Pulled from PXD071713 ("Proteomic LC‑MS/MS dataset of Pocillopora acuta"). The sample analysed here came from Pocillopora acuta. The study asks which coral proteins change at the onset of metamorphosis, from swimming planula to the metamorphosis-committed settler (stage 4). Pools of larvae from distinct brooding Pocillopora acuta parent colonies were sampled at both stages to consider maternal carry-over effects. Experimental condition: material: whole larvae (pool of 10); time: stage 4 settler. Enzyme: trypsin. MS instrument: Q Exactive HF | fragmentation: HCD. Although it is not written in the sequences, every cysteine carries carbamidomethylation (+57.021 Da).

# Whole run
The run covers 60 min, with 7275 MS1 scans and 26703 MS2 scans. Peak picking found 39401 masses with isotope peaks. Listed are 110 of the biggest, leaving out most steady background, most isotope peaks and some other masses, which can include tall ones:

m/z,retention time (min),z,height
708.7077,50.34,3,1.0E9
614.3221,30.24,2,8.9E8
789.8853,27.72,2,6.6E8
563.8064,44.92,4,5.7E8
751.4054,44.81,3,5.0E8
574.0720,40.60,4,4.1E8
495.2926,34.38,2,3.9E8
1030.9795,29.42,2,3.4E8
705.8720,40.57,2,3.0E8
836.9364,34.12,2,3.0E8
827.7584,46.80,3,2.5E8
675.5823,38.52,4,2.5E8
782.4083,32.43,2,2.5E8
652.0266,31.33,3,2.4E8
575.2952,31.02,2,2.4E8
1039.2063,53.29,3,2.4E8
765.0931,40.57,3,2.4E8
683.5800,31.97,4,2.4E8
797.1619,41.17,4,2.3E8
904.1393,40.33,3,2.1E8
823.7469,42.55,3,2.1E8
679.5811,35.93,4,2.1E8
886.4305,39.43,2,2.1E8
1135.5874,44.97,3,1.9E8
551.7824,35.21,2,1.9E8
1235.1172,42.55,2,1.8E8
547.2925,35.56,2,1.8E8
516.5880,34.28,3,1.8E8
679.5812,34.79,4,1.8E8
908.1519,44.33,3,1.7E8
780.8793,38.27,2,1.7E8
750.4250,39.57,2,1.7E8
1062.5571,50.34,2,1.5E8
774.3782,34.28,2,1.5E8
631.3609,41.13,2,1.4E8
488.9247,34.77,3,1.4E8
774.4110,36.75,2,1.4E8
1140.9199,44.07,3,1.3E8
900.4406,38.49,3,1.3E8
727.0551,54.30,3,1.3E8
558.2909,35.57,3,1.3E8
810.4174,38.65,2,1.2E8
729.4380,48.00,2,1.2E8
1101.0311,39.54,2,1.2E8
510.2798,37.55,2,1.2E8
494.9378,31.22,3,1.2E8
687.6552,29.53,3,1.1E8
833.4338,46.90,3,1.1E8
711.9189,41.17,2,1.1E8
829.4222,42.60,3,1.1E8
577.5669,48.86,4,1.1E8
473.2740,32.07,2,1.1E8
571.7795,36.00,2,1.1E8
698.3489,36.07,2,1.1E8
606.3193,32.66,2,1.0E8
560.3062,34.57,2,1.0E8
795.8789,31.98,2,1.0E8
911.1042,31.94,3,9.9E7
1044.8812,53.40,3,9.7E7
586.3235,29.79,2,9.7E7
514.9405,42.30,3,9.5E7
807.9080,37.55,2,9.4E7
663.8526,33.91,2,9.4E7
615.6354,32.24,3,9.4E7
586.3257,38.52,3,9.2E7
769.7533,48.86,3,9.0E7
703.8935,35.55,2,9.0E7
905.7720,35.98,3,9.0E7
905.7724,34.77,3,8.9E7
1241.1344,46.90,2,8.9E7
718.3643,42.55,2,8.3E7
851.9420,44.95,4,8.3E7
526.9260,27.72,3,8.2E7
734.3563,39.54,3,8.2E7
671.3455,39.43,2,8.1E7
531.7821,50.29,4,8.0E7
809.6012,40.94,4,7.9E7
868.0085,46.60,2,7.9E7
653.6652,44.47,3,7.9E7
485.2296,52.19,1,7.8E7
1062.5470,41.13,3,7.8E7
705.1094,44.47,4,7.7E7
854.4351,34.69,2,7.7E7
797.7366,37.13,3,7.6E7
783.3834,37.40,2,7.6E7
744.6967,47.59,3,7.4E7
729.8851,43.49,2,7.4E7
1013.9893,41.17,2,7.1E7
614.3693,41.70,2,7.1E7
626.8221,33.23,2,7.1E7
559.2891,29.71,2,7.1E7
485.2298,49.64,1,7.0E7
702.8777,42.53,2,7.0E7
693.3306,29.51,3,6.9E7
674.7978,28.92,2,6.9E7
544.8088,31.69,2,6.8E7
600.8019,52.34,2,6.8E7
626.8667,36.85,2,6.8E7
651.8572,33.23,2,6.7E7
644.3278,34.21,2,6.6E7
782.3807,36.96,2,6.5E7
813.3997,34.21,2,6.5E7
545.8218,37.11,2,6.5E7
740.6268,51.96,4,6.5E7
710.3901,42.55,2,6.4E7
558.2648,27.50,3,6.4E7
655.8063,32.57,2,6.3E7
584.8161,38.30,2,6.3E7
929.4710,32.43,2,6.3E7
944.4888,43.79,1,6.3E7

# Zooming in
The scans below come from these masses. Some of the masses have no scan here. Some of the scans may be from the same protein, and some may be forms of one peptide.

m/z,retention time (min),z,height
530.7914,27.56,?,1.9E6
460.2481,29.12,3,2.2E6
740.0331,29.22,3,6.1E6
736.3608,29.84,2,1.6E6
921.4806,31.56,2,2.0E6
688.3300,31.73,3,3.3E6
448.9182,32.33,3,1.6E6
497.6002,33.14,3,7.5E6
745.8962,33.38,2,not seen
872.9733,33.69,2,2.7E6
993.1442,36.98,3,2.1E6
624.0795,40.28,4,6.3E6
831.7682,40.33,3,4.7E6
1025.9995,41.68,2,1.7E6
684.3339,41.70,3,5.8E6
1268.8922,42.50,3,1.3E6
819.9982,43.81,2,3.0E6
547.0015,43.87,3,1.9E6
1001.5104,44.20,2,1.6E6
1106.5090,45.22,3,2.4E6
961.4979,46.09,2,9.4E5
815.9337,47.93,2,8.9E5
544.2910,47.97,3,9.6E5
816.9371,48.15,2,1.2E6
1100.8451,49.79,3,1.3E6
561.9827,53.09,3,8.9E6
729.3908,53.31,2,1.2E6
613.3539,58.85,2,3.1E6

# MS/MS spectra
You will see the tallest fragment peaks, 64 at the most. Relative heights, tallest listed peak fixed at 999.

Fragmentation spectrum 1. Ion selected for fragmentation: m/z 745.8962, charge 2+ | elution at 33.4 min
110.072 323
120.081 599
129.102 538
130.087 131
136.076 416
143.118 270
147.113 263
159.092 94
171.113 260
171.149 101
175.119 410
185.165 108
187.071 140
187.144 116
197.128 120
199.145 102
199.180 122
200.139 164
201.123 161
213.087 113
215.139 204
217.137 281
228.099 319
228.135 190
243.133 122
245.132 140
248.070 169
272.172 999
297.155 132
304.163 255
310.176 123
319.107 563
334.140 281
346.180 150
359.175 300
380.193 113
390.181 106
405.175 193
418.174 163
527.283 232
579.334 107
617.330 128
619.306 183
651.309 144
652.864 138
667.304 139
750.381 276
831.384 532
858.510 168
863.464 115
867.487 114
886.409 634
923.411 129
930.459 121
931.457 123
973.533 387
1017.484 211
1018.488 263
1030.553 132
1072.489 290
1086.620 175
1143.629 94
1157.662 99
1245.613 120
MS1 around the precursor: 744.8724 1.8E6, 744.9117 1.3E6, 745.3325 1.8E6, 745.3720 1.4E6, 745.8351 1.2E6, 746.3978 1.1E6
Interpretation: GEFAIDLKDEVVR
Probability correct: 99%
Alternatives: -
Protein: NAD(P) transhydrogenase, mitochondrial (pdam_00011077, A0A3M6UTM8, Pocillopora damicornis)
Ion assignments: {"120.081": "imm(F)", "175.119": "y1", "973.533": "y8", "334.140": "b3", "405.175": "b4", "1086.620": "y9", "858.510": "y7", "187.071": "b2", "652.864": "y11++", "617.330": "y5", "579.334": "y10++", "1157.662": "y10"}

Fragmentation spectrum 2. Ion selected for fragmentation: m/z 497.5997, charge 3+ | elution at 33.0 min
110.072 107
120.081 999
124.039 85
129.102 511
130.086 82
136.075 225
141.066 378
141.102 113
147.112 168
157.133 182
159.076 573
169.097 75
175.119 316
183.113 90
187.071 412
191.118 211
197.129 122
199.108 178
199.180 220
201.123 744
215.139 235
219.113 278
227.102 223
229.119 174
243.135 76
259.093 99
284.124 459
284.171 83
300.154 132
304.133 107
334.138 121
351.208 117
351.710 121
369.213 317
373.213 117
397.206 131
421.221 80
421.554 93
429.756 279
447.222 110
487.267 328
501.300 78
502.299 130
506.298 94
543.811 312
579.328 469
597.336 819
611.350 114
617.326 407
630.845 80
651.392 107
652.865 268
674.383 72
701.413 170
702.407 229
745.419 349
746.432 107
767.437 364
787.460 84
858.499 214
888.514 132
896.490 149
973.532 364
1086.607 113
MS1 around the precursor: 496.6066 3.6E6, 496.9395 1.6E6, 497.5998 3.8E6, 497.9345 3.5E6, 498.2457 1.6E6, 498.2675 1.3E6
Same neutral mass as scan 1, at another charge and at about the same time. The peaks in common include scan 1's b3, y1, y5, y7, y8, y9, y10++ and y11++.
Interpretation: GEFAIDLKDEVVR
Probability correct: 99%
Alternatives: -
Protein: NAD(P) transhydrogenase, mitochondrial (pdam_00011077, A0A3M6UTM8, Pocillopora damicornis)
Ion assignments: {"120.081": "imm(F)", "159.076": "a2", "579.328": "y10++", "187.071": "b2", "617.326": "y5", "973.532": "y8", "745.419": "y6", "487.267": "y8++", "175.119": "y1", "543.811": "y9++", "429.756": "y7++", "652.865": "y11++", "858.499": "y7", "300.154": "AID internal", "502.299": "y4", "334.138": "b3", "373.213": "y6++", "1086.607": "y9", "447.222": "FAID internal"}

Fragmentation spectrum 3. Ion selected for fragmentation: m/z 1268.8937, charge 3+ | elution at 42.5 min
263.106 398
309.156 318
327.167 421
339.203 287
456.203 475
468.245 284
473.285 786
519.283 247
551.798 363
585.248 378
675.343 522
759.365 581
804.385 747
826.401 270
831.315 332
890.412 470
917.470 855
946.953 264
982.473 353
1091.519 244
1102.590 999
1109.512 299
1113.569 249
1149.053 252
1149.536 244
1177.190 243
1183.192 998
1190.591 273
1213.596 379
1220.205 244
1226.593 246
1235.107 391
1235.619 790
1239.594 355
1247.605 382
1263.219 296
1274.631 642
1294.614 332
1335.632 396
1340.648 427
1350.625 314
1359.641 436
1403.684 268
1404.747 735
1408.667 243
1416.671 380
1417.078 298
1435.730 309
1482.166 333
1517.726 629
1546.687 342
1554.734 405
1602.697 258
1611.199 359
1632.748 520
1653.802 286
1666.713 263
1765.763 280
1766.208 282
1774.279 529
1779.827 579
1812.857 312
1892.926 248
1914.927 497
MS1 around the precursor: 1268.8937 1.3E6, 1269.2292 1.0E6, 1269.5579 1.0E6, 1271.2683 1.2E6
Interpretation: [Acetyl]-SQPTQEEMDEYKDAFALFDNEGDGKIESDQIGR
Probability correct: 99%
Alternatives: -
Protein: EF-hand domain-containing protein (pdam_00015539, A0A3M6UFQ5, Pocillopora damicornis)
Ion assignments: {"1102.590": "y10", "1183.192": "y31+++", "917.470": "y8", "473.285": "y4", "804.385": "y7", "1274.631": "y12", "1517.726": "y14", "759.365": "y14++", "1779.827": "y16", "1774.279": "y31++", "675.343": "y6", "1632.748": "y15", "456.203": "b4", "890.412": "y16++", "327.167": "a3", "1416.671": "y25++", "585.248": "PTQEE internal", "551.798": "y10++", "1611.199": "y28++", "982.473": "y18++", "1546.687": "y27++", "1482.166": "y26++", "1294.614": "y23++", "1350.625": "y24-NH3++", "1263.219": "prec-NH3+++", "1765.763": "y31-NH3++", "1403.684": "y13", "946.953": "y17++", "1666.713": "b29++", "1602.697": "y28-NH3++", "1149.053": "y21++", "1892.926": "y17", "1091.519": "y20++"}

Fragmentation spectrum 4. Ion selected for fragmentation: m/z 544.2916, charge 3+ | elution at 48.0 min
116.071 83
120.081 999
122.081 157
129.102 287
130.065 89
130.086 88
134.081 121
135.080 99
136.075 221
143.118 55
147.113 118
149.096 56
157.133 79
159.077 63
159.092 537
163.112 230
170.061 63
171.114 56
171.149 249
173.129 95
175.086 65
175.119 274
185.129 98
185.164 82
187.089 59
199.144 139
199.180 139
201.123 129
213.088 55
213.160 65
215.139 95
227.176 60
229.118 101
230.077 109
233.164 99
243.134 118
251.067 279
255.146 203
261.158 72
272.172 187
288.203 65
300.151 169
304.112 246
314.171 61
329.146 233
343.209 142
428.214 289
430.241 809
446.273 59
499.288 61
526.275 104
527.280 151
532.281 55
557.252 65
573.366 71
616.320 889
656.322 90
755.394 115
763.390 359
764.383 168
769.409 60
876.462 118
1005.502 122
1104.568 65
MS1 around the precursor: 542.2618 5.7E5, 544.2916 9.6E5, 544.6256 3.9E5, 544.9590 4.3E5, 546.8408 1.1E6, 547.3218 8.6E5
Interpretation: VVNDVVELFWSAPR
Probability correct: 99%
Alternatives: -
Protein: Sortilin-related receptor (pdam_00006298, A0A3M6UTF7, Pocillopora damicornis)
Ion assignments: {"120.081": "imm(F)", "616.320": "y5", "430.241": "y4", "159.092": "imm(W)", "763.390": "y6", "428.214": "b4", "175.119": "y1", "171.149": "a2", "329.146": "VND internal", "255.146": "y2-NH3", "272.172": "y2", "300.151": "y5-NH3++", "527.280": "b5", "343.209": "y3", "199.144": "b2", "201.123": "VE-CO internal", "1005.502": "y8", "876.462": "y7", "243.134": "EL internal", "755.394": "b7", "230.077": "ND internal", "229.118": "VE internal", "233.164": "LF-CO internal", "215.139": "EL-CO internal", "261.158": "LF internal", "1104.568": "y9", "159.077": "SA internal", "499.288": "a5", "314.171": "DVV internal"}

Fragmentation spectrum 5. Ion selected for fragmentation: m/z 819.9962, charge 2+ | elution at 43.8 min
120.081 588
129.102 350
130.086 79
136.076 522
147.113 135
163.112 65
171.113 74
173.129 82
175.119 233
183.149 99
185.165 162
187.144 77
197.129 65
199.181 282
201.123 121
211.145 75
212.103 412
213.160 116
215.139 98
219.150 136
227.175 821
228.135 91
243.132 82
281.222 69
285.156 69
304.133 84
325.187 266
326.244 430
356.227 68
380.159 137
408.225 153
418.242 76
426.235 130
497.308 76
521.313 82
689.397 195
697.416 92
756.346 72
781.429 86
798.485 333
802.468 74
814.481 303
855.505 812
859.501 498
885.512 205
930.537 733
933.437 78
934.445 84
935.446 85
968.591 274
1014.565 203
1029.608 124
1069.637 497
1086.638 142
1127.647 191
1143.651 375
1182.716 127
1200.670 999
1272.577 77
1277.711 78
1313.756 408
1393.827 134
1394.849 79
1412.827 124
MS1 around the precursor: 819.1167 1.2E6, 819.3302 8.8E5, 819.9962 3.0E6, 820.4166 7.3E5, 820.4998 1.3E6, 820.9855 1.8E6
Interpretation: ILVIGGGVAGLSAIATAR
Probability correct: 99%
Alternatives: -
Protein: NAD(P) transhydrogenase, mitochondrial (pdam_00011077, A0A3M6UTM8, Pocillopora damicornis)
Ion assignments: {"1200.670": "y14", "227.175": "b2", "930.537": "y10", "859.501": "y9", "326.244": "b3", "1313.756": "y15", "1143.651": "y13", "199.181": "a2", "175.119": "y1", "689.397": "y7", "185.165": "LV-CO internal", "1086.638": "y12", "1412.827": "y16", "1029.608": "y11", "201.123": "LS internal", "213.160": "LV internal", "228.135": "IGG internal", "173.129": "LS-CO internal", "418.242": "y4", "171.113": "IG internal", "285.156": "IGGG internal"}

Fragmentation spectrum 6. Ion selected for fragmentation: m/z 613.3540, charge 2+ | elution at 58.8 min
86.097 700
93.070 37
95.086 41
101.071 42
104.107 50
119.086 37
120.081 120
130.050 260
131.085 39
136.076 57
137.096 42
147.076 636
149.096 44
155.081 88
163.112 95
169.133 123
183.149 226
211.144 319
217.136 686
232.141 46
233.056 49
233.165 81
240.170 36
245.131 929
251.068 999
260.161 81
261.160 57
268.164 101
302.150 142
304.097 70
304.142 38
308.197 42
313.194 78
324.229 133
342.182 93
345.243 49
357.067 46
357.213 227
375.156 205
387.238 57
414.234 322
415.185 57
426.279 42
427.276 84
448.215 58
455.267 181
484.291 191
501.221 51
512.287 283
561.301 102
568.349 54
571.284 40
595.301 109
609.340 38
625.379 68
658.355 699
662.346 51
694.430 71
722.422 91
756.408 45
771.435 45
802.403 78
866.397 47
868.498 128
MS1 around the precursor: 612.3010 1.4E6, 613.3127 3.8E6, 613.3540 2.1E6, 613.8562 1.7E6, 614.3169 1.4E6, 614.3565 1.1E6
Interpretation: IMIPLPFGPLQ
Probability correct: 99%
Alternatives: -
Protein: NIPSNAP domain-containing protein (pdam_00013918, A0A3M6UBH1, Pocillopora damicornis)
Ion assignments: {"245.131": "b2", "86.097": "imm(L/I)", "658.355": "y6", "217.136": "a2", "147.076": "y1", "414.234": "y4", "211.144": "IP internal", "512.287": "PLPFG internal", "130.050": "y1-NH3", "357.213": "y3", "183.149": "IP-CO internal", "455.267": "b4", "302.150": "PFG internal", "324.229": "IPL internal", "868.498": "y8", "120.081": "imm(F)", "561.301": "y5", "268.164": "GPL internal", "342.182": "MIP internal", "155.081": "GP internal", "427.276": "a4", "260.161": "y2", "568.349": "b5", "771.435": "y7", "308.197": "PLP internal", "101.071": "imm(Q)", "609.340": "PLPFGP internal"}

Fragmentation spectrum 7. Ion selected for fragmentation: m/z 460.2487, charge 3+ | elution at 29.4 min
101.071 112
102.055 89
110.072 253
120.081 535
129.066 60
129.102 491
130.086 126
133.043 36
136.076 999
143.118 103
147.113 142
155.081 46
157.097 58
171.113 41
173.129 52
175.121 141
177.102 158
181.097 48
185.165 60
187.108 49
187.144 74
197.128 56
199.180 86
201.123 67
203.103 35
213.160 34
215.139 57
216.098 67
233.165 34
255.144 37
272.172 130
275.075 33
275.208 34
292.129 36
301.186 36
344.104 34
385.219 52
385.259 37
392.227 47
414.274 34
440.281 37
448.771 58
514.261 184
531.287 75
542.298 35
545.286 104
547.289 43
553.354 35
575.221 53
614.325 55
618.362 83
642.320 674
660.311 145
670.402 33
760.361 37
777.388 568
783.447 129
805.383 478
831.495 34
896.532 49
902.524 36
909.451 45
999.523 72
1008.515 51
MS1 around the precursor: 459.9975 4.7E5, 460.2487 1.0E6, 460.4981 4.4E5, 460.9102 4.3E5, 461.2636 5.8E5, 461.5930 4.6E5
Interpretation: KITAFGVDCIPR via the M+2 peak
Probability correct: 95%
Alternatives: -
Protein: NAD(P) transhydrogenase, mitochondrial (pdam_00011077, A0A3M6UTM8, Pocillopora damicornis)
Ion assignments: {"120.081": "imm(F)", "660.311": "y5", "175.121": "y1", "272.172": "y2", "545.286": "y4", "618.362": "b6", "255.144": "y2-NH3", "385.259": "y3", "133.043": "imm(C(cam))", "414.274": "b4"}

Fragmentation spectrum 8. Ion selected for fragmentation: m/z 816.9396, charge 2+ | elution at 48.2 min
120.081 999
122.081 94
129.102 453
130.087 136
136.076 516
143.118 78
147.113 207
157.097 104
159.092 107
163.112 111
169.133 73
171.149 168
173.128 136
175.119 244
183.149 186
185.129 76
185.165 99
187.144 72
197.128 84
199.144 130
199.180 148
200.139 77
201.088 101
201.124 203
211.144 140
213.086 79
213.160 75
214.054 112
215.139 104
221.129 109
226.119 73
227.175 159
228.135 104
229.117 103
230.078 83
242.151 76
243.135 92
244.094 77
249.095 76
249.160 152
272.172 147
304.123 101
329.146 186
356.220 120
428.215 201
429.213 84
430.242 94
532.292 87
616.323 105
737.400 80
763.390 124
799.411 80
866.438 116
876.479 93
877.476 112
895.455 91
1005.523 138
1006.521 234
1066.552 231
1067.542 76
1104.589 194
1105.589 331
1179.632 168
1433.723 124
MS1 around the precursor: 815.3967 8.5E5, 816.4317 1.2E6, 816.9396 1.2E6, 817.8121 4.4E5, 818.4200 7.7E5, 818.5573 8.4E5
Interpretation: VVNDVVELFWSAPR via the M+2 peak
Probability correct: 99%
Alternatives: -
Protein: Sortilin-related receptor (pdam_00006298, A0A3M6UTF7, Pocillopora damicornis)
Ion assignments: {"120.081": "imm(F)", "1105.589": "y9 iso1", "175.119": "y1", "1006.521": "y8 iso1", "428.215": "b4", "1104.589": "y9", "329.146": "VND internal", "171.149": "a2", "272.172": "y2", "1005.523": "y8", "199.144": "b2", "763.390": "y6", "877.476": "y7 iso1", "159.092": "imm(W)", "616.323": "y5", "430.242": "y4", "876.479": "y7"}

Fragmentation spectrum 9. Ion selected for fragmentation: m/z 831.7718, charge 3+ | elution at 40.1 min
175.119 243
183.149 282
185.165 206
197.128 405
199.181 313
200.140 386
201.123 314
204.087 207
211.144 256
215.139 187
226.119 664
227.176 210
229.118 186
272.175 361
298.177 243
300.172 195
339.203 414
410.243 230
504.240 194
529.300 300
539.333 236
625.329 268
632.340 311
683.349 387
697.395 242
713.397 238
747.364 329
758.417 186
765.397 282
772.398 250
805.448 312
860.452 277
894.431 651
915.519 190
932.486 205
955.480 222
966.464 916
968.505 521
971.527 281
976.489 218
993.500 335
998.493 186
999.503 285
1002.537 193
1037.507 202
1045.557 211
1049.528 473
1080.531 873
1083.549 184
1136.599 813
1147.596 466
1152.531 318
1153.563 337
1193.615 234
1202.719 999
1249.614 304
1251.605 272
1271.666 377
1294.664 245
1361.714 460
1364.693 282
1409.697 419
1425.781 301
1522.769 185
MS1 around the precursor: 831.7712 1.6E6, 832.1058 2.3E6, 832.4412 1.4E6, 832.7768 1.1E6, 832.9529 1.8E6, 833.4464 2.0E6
Interpretation: AKPVTAQQFIDTLSVFDKDNAGK
Probability correct: 99%
Alternatives: -
Protein: EF-hand domain-containing protein (pdam_00015539, A0A3M6UFQ5, Pocillopora damicornis)
Ion assignments: {"1080.531": "y10", "894.431": "y8", "1049.528": "y19++", "1147.596": "y21++", "1409.697": "y13", "200.140": "b2", "993.500": "y9", "747.364": "y7", "632.340": "y6", "765.397": "y21+++", "971.527": "b9", "625.329": "PVTAQQ internal", "1294.664": "y12", "298.177": "PVT internal", "1193.615": "y11", "504.240": "y5", "1522.769": "y14"}

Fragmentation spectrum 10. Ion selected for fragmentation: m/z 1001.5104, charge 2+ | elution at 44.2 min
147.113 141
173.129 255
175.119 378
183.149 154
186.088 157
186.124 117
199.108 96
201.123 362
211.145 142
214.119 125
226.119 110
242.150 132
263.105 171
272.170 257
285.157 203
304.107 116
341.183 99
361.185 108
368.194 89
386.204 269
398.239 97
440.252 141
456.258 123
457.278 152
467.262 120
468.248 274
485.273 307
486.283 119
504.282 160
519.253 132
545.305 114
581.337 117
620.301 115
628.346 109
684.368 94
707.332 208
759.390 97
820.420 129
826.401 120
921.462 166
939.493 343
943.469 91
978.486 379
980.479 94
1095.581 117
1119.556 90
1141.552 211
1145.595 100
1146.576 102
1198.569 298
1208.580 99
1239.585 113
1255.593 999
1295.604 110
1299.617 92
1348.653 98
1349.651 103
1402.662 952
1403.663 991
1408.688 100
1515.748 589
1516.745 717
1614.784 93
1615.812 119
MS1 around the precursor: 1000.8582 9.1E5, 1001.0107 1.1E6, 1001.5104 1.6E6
Interpretation: SLANVLFGGYGTLSTGTGER via the M+2 peak
Probability correct: 99%
Alternatives: -
Protein: NAD(P) transhydrogenase, mitochondrial (pdam_00011077, A0A3M6UTM8, Pocillopora damicornis)
Ion assignments: {"1255.593": "y13", "1403.663": "y14 iso1", "1402.662": "y14", "1516.745": "y15 iso1", "1515.748": "y15", "978.486": "y10", "175.119": "y1", "201.123": "b2", "485.273": "b5", "1198.569": "y12", "468.248": "b5-NH3", "386.204": "b4", "173.129": "a2", "1141.552": "y11", "707.332": "y7", "285.157": "ANV internal", "921.462": "y9", "186.088": "AN internal", "457.278": "a5", "519.253": "y5", "820.420": "y8", "214.119": "NV internal", "467.262": "b5-H2O", "186.124": "NV-CO internal", "620.301": "y6", "361.185": "y3", "398.239": "LANV internal", "368.194": "b4-H2O"}

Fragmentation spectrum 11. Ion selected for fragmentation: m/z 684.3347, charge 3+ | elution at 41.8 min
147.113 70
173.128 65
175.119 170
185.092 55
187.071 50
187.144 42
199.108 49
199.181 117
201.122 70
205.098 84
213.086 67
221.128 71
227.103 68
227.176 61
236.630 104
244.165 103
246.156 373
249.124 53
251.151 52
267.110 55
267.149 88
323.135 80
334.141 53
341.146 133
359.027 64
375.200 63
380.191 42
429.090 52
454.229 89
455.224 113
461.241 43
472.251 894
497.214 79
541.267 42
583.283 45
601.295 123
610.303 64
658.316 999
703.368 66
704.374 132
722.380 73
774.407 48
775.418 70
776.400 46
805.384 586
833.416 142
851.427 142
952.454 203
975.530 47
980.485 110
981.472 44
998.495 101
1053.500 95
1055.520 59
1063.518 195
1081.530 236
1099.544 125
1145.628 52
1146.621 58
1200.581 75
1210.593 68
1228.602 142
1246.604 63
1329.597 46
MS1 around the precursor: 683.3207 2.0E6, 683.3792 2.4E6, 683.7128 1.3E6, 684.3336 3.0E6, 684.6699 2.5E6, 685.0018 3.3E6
Interpretation: ETQLLHEFTFFGEPEAR
Probability correct: 99%
Alternatives: -
Protein: NIPSNAP domain-containing protein (pdam_00013918, A0A3M6UBH1, Pocillopora damicornis)
Ion assignments: {"658.316": "y6", "472.251": "y4", "805.384": "y7", "246.156": "y2", "1081.530": "b9-H2O", "952.454": "y8", "175.119": "y1", "851.427": "b7", "833.416": "b7-H2O", "1228.602": "b10-H2O", "341.146": "b3-H2O", "704.374": "b6-H2O", "1099.544": "b9", "601.295": "y5", "199.181": "LL-CO internal", "455.224": "y4-NH3", "980.485": "b8-H2O", "236.630": "y4++", "998.495": "b8", "1053.500": "y9", "454.229": "b4-H2O", "205.098": "FG internal", "722.380": "b6", "221.128": "FT-CO internal", "227.103": "EP internal", "213.086": "b2-H2O", "375.200": "y3", "1246.604": "b10", "227.176": "LL internal", "267.110": "HE internal", "334.141": "FGE internal", "249.124": "FT internal", "251.151": "LH internal", "187.071": "GE internal", "199.108": "EP-CO internal", "583.283": "y5-H2O", "981.472": "b8-NH3", "380.191": "LHE internal", "541.267": "b9-H2O++"}

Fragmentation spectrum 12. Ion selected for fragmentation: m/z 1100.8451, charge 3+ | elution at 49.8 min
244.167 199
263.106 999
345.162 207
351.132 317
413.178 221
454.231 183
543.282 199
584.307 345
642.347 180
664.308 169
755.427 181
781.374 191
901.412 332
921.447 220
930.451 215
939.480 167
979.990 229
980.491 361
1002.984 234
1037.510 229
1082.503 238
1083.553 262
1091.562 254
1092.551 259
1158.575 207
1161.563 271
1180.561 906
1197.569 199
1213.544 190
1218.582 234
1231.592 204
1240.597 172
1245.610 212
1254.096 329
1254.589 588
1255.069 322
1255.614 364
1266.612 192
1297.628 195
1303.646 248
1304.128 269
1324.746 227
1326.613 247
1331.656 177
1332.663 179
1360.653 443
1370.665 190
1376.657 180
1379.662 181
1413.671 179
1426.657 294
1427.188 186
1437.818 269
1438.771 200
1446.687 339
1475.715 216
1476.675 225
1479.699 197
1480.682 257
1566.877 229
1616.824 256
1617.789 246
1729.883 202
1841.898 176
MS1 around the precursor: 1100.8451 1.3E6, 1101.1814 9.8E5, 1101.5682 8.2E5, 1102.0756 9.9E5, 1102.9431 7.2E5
Interpretation: AKEVDVLFEDVGEHAGYVNTADFVNMVMSN
Probability correct: 90%
Alternatives: -
Protein: EF-hand domain-containing protein (pdam_00015539, A0A3M6UFQ5, Pocillopora damicornis)
Ion assignments: {"1180.561": "b22++", "1254.589": "b23++ iso1", "1360.653": "b25++", "980.491": "b18++ iso1", "1254.096": "b23++", "351.132": "y3", "1303.646": "b24++", "979.990": "b18++", "921.447": "b17-H2O++", "1475.715": "b27++", "930.451": "b17++", "345.162": "VNM internal", "543.282": "b5", "755.427": "b7", "1379.662": "y25++", "642.347": "b6", "1413.671": "b13-H2O", "1841.898": "b17-H2O"}

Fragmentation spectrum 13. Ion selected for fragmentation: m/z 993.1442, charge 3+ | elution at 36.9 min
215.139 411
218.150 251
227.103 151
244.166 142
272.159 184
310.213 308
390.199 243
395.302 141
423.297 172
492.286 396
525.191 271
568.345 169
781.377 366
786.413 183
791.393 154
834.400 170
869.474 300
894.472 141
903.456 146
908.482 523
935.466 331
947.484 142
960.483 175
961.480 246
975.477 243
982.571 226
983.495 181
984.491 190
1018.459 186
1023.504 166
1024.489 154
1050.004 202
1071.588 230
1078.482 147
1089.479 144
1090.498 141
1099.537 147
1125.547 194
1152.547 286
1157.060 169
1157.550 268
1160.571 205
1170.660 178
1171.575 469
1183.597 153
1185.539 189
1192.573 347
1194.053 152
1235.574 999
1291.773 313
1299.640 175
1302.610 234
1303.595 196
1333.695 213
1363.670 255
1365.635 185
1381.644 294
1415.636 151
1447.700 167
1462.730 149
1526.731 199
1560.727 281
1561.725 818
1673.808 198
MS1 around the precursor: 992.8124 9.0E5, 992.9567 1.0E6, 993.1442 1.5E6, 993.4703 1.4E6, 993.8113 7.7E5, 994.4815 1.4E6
Interpretation: TLGTGYADVDNPVFYKPNTCM[Oxidation]LLGDAK via the M+1 peak
Probability correct: 99%
Alternatives: -
Protein: NAD(P) transhydrogenase, mitochondrial (pdam_00011077, A0A3M6UTM8, Pocillopora damicornis)
Ion assignments: {"1235.574": "y11", "1171.575": "y11-CH4SO", "215.139": "b2", "1192.573": "y21++", "935.466": "y16++", "1381.644": "y25++", "1363.670": "y12", "218.150": "y2", "961.480": "y9-CH4SO iso1", "390.199": "y4", "1302.610": "y23++", "1160.571": "y21-CH4SO++", "1050.004": "y18++", "1526.731": "y13", "1673.808": "y14", "272.159": "b3", "983.495": "y17-H2O++", "960.483": "y9-CH4SO", "1157.060": "y20++", "1024.489": "y9", "1415.636": "b26++", "1462.730": "y13-CH4SO", "1099.537": "y19++", "1089.479": "b11-H2O", "244.166": "a3"}

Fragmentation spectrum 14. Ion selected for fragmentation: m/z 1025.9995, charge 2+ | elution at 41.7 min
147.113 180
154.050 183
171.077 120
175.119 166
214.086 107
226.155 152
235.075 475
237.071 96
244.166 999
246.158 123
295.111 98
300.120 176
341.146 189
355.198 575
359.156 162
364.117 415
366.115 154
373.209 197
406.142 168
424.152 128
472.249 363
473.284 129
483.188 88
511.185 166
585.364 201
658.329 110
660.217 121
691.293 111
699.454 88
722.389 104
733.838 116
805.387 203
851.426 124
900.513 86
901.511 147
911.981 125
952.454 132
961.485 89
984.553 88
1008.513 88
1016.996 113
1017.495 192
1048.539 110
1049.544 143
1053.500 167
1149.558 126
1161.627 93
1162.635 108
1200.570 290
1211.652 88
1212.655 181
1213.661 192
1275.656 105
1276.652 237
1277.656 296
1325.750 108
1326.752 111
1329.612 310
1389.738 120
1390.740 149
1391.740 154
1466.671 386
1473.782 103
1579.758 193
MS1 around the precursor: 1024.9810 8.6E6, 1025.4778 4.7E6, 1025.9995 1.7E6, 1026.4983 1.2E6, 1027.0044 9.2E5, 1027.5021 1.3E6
The same neutral mass as scan 11, in a different charge state and at about the same time. Recurring here: scan 11's b6, b7, y1, y2, y7, y8 and y9.
Interpretation: ETQLLHEFTFFGEPEAR
Probability correct: 99%
Alternatives: -
Protein: NIPSNAP domain-containing protein (pdam_00013918, A0A3M6UBH1, Pocillopora damicornis)
Ion assignments: {"1466.671": "y12", "1329.612": "y11", "1200.570": "y10", "805.387": "y7", "1579.758": "b13", "1017.495": "prec-NH3++", "341.146": "b3-H2O", "1053.500": "y9", "175.119": "y1", "359.156": "b3", "952.454": "y8", "851.426": "b7", "246.158": "y2", "733.838": "y12++", "1016.996": "prec-H2O++", "722.389": "b6", "961.485": "y16++"}

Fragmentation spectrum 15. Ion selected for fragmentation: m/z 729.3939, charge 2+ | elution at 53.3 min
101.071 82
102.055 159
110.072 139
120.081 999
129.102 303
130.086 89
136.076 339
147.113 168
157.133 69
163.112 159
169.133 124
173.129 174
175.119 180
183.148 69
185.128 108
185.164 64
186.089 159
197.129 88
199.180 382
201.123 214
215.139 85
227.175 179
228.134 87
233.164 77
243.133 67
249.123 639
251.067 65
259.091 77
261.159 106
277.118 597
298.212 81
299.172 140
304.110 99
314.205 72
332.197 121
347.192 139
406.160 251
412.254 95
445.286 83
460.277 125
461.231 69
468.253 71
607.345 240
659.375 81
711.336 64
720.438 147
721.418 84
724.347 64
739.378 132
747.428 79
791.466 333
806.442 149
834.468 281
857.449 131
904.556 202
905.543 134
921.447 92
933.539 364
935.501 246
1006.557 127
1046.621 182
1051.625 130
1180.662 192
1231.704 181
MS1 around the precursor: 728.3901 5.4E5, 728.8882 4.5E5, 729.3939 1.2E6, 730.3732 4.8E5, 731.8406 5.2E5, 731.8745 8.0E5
Interpretation: FEEFLAIFLAEK via the M+1 peak
Probability correct: 99%
Alternatives: -
Protein: EF-hand domain-containing protein (pdam_00015539, A0A3M6UFQ5, Pocillopora damicornis)
Ion assignments: {"120.081": "imm(F)", "249.123": "a2", "277.118": "b2", "791.466": "y7", "129.102": "y1-H2O", "406.160": "b3", "607.345": "y5", "904.556": "y8", "1180.662": "y10", "147.113": "y1", "102.055": "imm(E)", "347.192": "y3", "1051.625": "y9", "460.277": "y4", "332.197": "FLA internal", "130.086": "y1-NH3", "298.212": "LAI internal"}

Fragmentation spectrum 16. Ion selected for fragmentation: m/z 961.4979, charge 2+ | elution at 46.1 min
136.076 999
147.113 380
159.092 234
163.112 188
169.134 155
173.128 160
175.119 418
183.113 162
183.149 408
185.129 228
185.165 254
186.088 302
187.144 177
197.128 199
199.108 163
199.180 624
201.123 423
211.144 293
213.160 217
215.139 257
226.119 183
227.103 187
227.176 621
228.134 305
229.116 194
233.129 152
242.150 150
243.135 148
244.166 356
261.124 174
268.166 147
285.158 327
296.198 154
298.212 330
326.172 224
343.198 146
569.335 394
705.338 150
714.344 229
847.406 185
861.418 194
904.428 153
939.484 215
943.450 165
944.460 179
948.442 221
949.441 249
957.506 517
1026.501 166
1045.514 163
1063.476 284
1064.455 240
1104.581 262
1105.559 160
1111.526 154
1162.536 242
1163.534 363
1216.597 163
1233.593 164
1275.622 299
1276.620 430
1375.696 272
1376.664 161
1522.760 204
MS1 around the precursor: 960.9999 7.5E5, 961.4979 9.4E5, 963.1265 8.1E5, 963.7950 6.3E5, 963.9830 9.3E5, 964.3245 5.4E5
Interpretation: IIALDYEFPSGFPEVPK
Probability correct: 99%
Alternatives: -
Protein: 3-phosphoinositide-dependent protein kinase 1 (pdam_00003014, A0A3M6U7F9, Pocillopora damicornis)
Ion assignments: {"136.076": "imm(Y)", "199.180": "a2", "227.176": "b2", "957.506": "y9", "569.335": "y5", "147.113": "y1", "244.166": "y2", "298.212": "b3", "1104.581": "y10", "326.172": "PEV internal", "1216.597": "y11-NH3"}

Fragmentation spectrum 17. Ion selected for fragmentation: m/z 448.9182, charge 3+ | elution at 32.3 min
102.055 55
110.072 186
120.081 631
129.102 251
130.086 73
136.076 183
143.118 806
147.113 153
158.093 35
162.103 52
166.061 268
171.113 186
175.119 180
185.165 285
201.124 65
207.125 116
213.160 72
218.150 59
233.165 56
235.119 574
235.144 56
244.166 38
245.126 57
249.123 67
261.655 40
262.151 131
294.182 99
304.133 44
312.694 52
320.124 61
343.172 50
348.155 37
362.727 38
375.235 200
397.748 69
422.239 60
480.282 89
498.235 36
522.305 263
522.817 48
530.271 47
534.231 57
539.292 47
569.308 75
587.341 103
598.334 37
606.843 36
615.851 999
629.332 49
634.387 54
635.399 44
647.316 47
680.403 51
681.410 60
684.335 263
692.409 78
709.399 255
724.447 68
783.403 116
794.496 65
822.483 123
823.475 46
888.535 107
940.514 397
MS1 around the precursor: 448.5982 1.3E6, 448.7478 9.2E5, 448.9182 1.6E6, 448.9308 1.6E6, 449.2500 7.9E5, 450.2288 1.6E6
Interpretation: GLPHPYSISVFK
Probability correct: 90%
Alternatives: -
Protein: Sortilin-related receptor (pdam_00006298, A0A3M6UTF7, Pocillopora damicornis)
Ion assignments: {"143.118": "a2", "120.081": "imm(F)", "940.514": "y8", "129.102": "y1-H2O", "171.113": "b2", "110.072": "imm(H)", "136.076": "imm(Y)", "147.113": "y1", "294.182": "y2", "480.282": "y4", "130.086": "y1-NH3", "422.239": "y7++", "680.403": "y6", "539.292": "y9++", "348.155": "PYS internal"}

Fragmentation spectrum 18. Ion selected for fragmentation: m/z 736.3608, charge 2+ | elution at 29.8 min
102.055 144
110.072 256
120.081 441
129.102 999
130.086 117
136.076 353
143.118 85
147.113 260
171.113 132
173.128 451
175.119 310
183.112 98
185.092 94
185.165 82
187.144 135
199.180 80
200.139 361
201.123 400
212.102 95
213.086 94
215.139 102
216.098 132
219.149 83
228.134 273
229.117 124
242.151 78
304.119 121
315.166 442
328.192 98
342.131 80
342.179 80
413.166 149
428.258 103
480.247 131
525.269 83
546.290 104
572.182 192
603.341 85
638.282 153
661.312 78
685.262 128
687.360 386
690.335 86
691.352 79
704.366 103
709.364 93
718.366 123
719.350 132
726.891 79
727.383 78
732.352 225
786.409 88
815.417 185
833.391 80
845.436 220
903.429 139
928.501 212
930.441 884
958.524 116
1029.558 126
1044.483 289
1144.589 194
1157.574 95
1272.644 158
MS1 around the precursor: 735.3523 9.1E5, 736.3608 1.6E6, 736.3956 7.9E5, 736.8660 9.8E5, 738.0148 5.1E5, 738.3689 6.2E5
Interpretation: SLNLNPDDEDIVK
Probability correct: 90%
Alternatives: -
Protein: EF-hand domain-containing protein (pdam_00015539, A0A3M6UFQ5, Pocillopora damicornis)
Ion assignments: {"129.102": "y1-H2O", "930.441": "y8", "173.128": "a2", "315.166": "b3", "201.123": "b2", "1044.483": "y9", "147.113": "y1", "572.182": "PDDED internal", "102.055": "imm(E)", "718.366": "y6", "130.086": "y1-NH3", "428.258": "b4", "183.112": "b2-H2O", "1157.574": "y10", "603.341": "y5", "525.269": "b5-NH3", "833.391": "y7", "342.179": "NLN internal"}
Probable co-eluting peptide: AKQDALIADLEER [z=2] - y1 175.119, b2 200.139, y4 546.290, y5 661.312, y6 732.352, y7 845.436, y8 958.524, y9 1029.558, y10 1144.589, y11 1272.644

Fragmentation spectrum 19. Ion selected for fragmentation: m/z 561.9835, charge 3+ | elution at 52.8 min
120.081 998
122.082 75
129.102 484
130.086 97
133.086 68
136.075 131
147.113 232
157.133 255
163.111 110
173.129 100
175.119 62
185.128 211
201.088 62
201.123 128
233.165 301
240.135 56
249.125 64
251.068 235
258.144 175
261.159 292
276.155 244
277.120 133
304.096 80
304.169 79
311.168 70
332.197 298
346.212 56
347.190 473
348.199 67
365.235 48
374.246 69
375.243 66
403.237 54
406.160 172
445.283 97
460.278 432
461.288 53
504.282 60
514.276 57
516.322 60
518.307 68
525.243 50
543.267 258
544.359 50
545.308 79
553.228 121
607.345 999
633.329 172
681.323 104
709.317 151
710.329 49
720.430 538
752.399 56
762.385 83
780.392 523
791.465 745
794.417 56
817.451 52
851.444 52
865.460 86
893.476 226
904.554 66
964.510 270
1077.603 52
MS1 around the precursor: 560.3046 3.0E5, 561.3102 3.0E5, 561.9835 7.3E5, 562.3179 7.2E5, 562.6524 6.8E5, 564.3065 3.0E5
Interpretation: VKFEEFLAIFLAEK
Probability correct: 99%
Alternatives: -
Protein: EF-hand domain-containing protein (pdam_00015539, A0A3M6UFQ5, Pocillopora damicornis)
Ion assignments: {"607.345": "y5", "120.081": "imm(F)", "791.465": "y7", "720.430": "y6", "780.392": "b6", "129.102": "y1-H2O", "347.190": "y3", "460.278": "y4", "233.165": "FL-CO internal", "332.197": "FLA internal", "261.159": "FL internal", "964.510": "b8", "157.133": "LA-CO internal", "276.155": "y2", "147.113": "y1", "893.476": "b7", "185.128": "LA internal", "258.144": "y2-H2O", "633.329": "b5", "406.160": "FEE internal", "277.120": "FE internal", "553.228": "FEEF internal", "445.283": "FLAI internal", "130.086": "y1-NH3", "762.385": "b6-H2O", "374.246": "IFL internal", "375.243": "b3", "904.554": "y8", "249.125": "FE-CO internal", "201.088": "AE internal", "504.282": "b4", "752.399": "a6", "1077.603": "b9"}

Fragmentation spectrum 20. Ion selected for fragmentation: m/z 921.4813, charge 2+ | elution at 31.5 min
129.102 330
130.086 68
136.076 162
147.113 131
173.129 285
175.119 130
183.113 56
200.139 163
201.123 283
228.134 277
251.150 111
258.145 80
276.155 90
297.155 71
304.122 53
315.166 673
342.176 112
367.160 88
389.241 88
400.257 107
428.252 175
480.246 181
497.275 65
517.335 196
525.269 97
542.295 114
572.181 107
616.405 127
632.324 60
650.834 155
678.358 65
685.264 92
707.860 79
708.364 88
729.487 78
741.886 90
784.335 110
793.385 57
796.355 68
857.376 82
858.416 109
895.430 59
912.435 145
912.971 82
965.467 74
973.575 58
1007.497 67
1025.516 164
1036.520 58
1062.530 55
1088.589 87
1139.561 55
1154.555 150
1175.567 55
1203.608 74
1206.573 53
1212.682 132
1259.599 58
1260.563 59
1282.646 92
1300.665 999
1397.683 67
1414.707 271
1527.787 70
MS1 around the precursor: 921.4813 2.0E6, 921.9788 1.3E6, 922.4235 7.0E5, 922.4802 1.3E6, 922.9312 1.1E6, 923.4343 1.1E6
Relative to scan 18, this peptide measures about 370.24 Da heavier. Recurring here: that scan's b2, b3, b4 and y1. Shifted by that mass: scan 18's y6 to 1088.589 (y9 here), y7 to 1203.608 (y10 here), y8 to 1300.665 (y11 here), y9 to 1414.707 (y12 here), y10 to 1527.787 (y13 here).
Interpretation: SLNLNPDDEDIVKIEK
Probability correct: 99%
Alternatives: -
Protein: EF-hand domain-containing protein (pdam_00015539, A0A3M6UFQ5, Pocillopora damicornis)
Ion assignments: {"1300.665": "y11", "315.166": "b3", "129.102": "y1-H2O", "173.129": "a2", "201.123": "b2", "228.134": "LN internal", "1414.707": "y12", "517.335": "y4", "428.252": "b4", "200.139": "LN-CO internal", "650.834": "y11++", "147.113": "y1", "616.405": "y5", "542.295": "b5", "342.176": "NLN internal", "400.257": "a4", "572.181": "PDDED internal", "525.269": "b5-NH3", "685.264": "PDDEDI internal", "1282.646": "y11-H2O", "276.155": "y2", "389.241": "y3", "708.364": "y12++ iso1", "1088.589": "y9", "912.971": "prec-NH3++", "258.145": "y2-H2O", "707.860": "y12++", "729.487": "y6", "1203.608": "y10", "297.155": "b3-H2O", "1527.787": "y13", "130.086": "y1-NH3", "1397.683": "y12-NH3", "183.113": "b2-H2O"}

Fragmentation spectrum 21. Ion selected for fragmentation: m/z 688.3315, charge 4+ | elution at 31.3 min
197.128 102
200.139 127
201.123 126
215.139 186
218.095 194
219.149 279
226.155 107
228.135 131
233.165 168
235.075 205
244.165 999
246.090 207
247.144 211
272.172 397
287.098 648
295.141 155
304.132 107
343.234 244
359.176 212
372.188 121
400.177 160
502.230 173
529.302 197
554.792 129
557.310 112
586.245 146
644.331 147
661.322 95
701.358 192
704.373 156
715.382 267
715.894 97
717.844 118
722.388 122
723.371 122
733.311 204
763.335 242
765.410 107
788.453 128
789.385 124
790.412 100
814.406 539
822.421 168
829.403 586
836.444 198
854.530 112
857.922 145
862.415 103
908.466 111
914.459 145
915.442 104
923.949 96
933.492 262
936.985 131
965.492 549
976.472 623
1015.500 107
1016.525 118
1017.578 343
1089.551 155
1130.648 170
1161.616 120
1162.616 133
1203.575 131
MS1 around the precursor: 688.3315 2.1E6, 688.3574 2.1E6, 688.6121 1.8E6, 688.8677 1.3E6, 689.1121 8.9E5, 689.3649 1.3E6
Interpretation: unassigned

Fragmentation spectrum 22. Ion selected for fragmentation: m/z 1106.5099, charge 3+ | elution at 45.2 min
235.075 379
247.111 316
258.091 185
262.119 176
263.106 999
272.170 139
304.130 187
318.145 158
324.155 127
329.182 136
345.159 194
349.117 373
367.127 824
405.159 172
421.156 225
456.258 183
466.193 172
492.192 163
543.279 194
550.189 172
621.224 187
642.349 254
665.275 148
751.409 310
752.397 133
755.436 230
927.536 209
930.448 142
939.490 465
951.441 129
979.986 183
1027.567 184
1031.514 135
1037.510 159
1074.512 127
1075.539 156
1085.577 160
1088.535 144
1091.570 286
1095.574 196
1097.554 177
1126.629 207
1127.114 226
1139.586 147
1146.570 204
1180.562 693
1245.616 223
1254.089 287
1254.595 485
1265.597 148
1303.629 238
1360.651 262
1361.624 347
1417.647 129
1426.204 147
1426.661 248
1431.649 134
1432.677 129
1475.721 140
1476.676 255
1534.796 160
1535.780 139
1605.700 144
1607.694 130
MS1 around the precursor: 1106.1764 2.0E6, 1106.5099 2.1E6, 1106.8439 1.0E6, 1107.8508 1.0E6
Interpretation: AKEVDVLFEDVGEHAGYVNTADFVNMVM[Oxidation]SN via the M+1 peak
Probability correct: 85%
Alternatives: -
Protein: EF-hand domain-containing protein (pdam_00015539, A0A3M6UFQ5, Pocillopora damicornis)
Ion assignments: {"367.127": "y3", "1180.562": "b22++", "1254.595": "b23++ iso1", "349.117": "y3-H2O", "1254.089": "b23++", "1360.651": "b25++", "642.349": "b6", "1303.629": "b24++", "755.436": "b7", "1245.616": "b11", "1146.570": "b10", "543.279": "b5", "345.159": "VNM internal", "979.986": "b18++", "466.193": "y4", "930.448": "b17++", "1475.721": "b27++", "329.182": "b3", "1417.647": "b26-NH3++"}

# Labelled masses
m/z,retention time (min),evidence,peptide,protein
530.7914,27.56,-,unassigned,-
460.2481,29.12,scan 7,KITAFGVDCIPR via the M+2 peak,"NAD(P) transhydrogenase, mitochondrial (A0A3M6UTM8)"
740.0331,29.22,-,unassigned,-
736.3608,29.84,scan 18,SLNLNPDDEDIVK,EF-hand domain-containing protein (A0A3M6UFQ5)
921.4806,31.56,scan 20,SLNLNPDDEDIVKIEK,EF-hand domain-containing protein (A0A3M6UFQ5)
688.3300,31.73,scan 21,unassigned,-
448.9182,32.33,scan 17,GLPHPYSISVFK,Sortilin-related receptor (A0A3M6UTF7)
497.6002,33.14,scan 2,GEFAIDLKDEVVR,"NAD(P) transhydrogenase, mitochondrial (A0A3M6UTM8)"
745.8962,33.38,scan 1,GEFAIDLKDEVVR,"NAD(P) transhydrogenase, mitochondrial (A0A3M6UTM8)"
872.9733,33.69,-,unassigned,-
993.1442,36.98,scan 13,TLGTGYADVDNPVFYKPNTCM[Oxidation]LLGDAK via the M+1 peak,"NAD(P) transhydrogenase, mitochondrial (A0A3M6UTM8)"
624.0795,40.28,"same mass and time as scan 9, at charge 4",AKPVTAQQFIDTLSVFDKDNAGK,EF-hand domain-containing protein (A0A3M6UFQ5)
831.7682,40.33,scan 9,AKPVTAQQFIDTLSVFDKDNAGK,EF-hand domain-containing protein (A0A3M6UFQ5)
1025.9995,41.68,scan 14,ETQLLHEFTFFGEPEAR,NIPSNAP domain-containing protein (A0A3M6UBH1)
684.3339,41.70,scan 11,ETQLLHEFTFFGEPEAR,NIPSNAP domain-containing protein (A0A3M6UBH1)
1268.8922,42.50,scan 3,[Acetyl]-SQPTQEEMDEYKDAFALFDNEGDGKIESDQIGR,EF-hand domain-containing protein (A0A3M6UFQ5)
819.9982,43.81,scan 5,ILVIGGGVAGLSAIATAR,"NAD(P) transhydrogenase, mitochondrial (A0A3M6UTM8)"
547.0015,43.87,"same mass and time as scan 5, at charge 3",ILVIGGGVAGLSAIATAR,"NAD(P) transhydrogenase, mitochondrial (A0A3M6UTM8)"
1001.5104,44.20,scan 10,SLANVLFGGYGTLSTGTGER via the M+2 peak,"NAD(P) transhydrogenase, mitochondrial (A0A3M6UTM8)"
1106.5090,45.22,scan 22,AKEVDVLFEDVGEHAGYVNTADFVNMVM[Oxidation]SN via the M+1 peak,EF-hand domain-containing protein (A0A3M6UFQ5)
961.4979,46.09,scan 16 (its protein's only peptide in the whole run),IIALDYEFPSGFPEVPK,3-phosphoinositide-dependent protein kinase 1 (A0A3M6U7F9) (rests on one peptide)
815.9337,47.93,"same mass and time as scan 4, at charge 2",VVNDVVELFWSAPR,Sortilin-related receptor (A0A3M6UTF7)
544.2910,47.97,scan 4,VVNDVVELFWSAPR,Sortilin-related receptor (A0A3M6UTF7)
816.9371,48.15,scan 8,VVNDVVELFWSAPR via the M+2 peak,Sortilin-related receptor (A0A3M6UTF7)
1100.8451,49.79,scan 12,AKEVDVLFEDVGEHAGYVNTADFVNMVMSN,EF-hand domain-containing protein (A0A3M6UFQ5)
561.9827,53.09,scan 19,VKFEEFLAIFLAEK,EF-hand domain-containing protein (A0A3M6UFQ5)
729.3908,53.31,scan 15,FEEFLAIFLAEK via the M+1 peak,EF-hand domain-containing protein (A0A3M6UFQ5)
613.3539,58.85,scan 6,IMIPLPFGPLQ,NIPSNAP domain-containing protein (A0A3M6UBH1)

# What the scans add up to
- Scans 1, 2, 5, 7, 10 and 13: 5 peptides of NAD(P) transhydrogenase, mitochondrial (pdam_00011077, A0A3M6UTM8, Pocillopora damicornis). These scans cover residues 186-197, 245-262, 419-431, 885-904 and 1040-1066 of its 1082 residues.
- Scans 3, 9, 12, 15, 18, 19, 20 and 22: 7 peptides of EF-hand domain-containing protein (pdam_00015539, A0A3M6UFQ5, Pocillopora damicornis). These scans cover residues 2-34, 38-53, 60-73, 76-98 and 117-146 of its 146 residues.
- Scans 4, 8 and 17: 2 peptides of Sortilin-related receptor (pdam_00006298, A0A3M6UTF7, Pocillopora damicornis). These scans cover residues 782-793 and 1800-1813 of its 2484 residues.
- Scans 6, 11 and 14: 2 peptides of NIPSNAP domain-containing protein (pdam_00013918, A0A3M6UBH1, Pocillopora damicornis). These scans cover residues 161-177 and 221-231 of its 231 residues.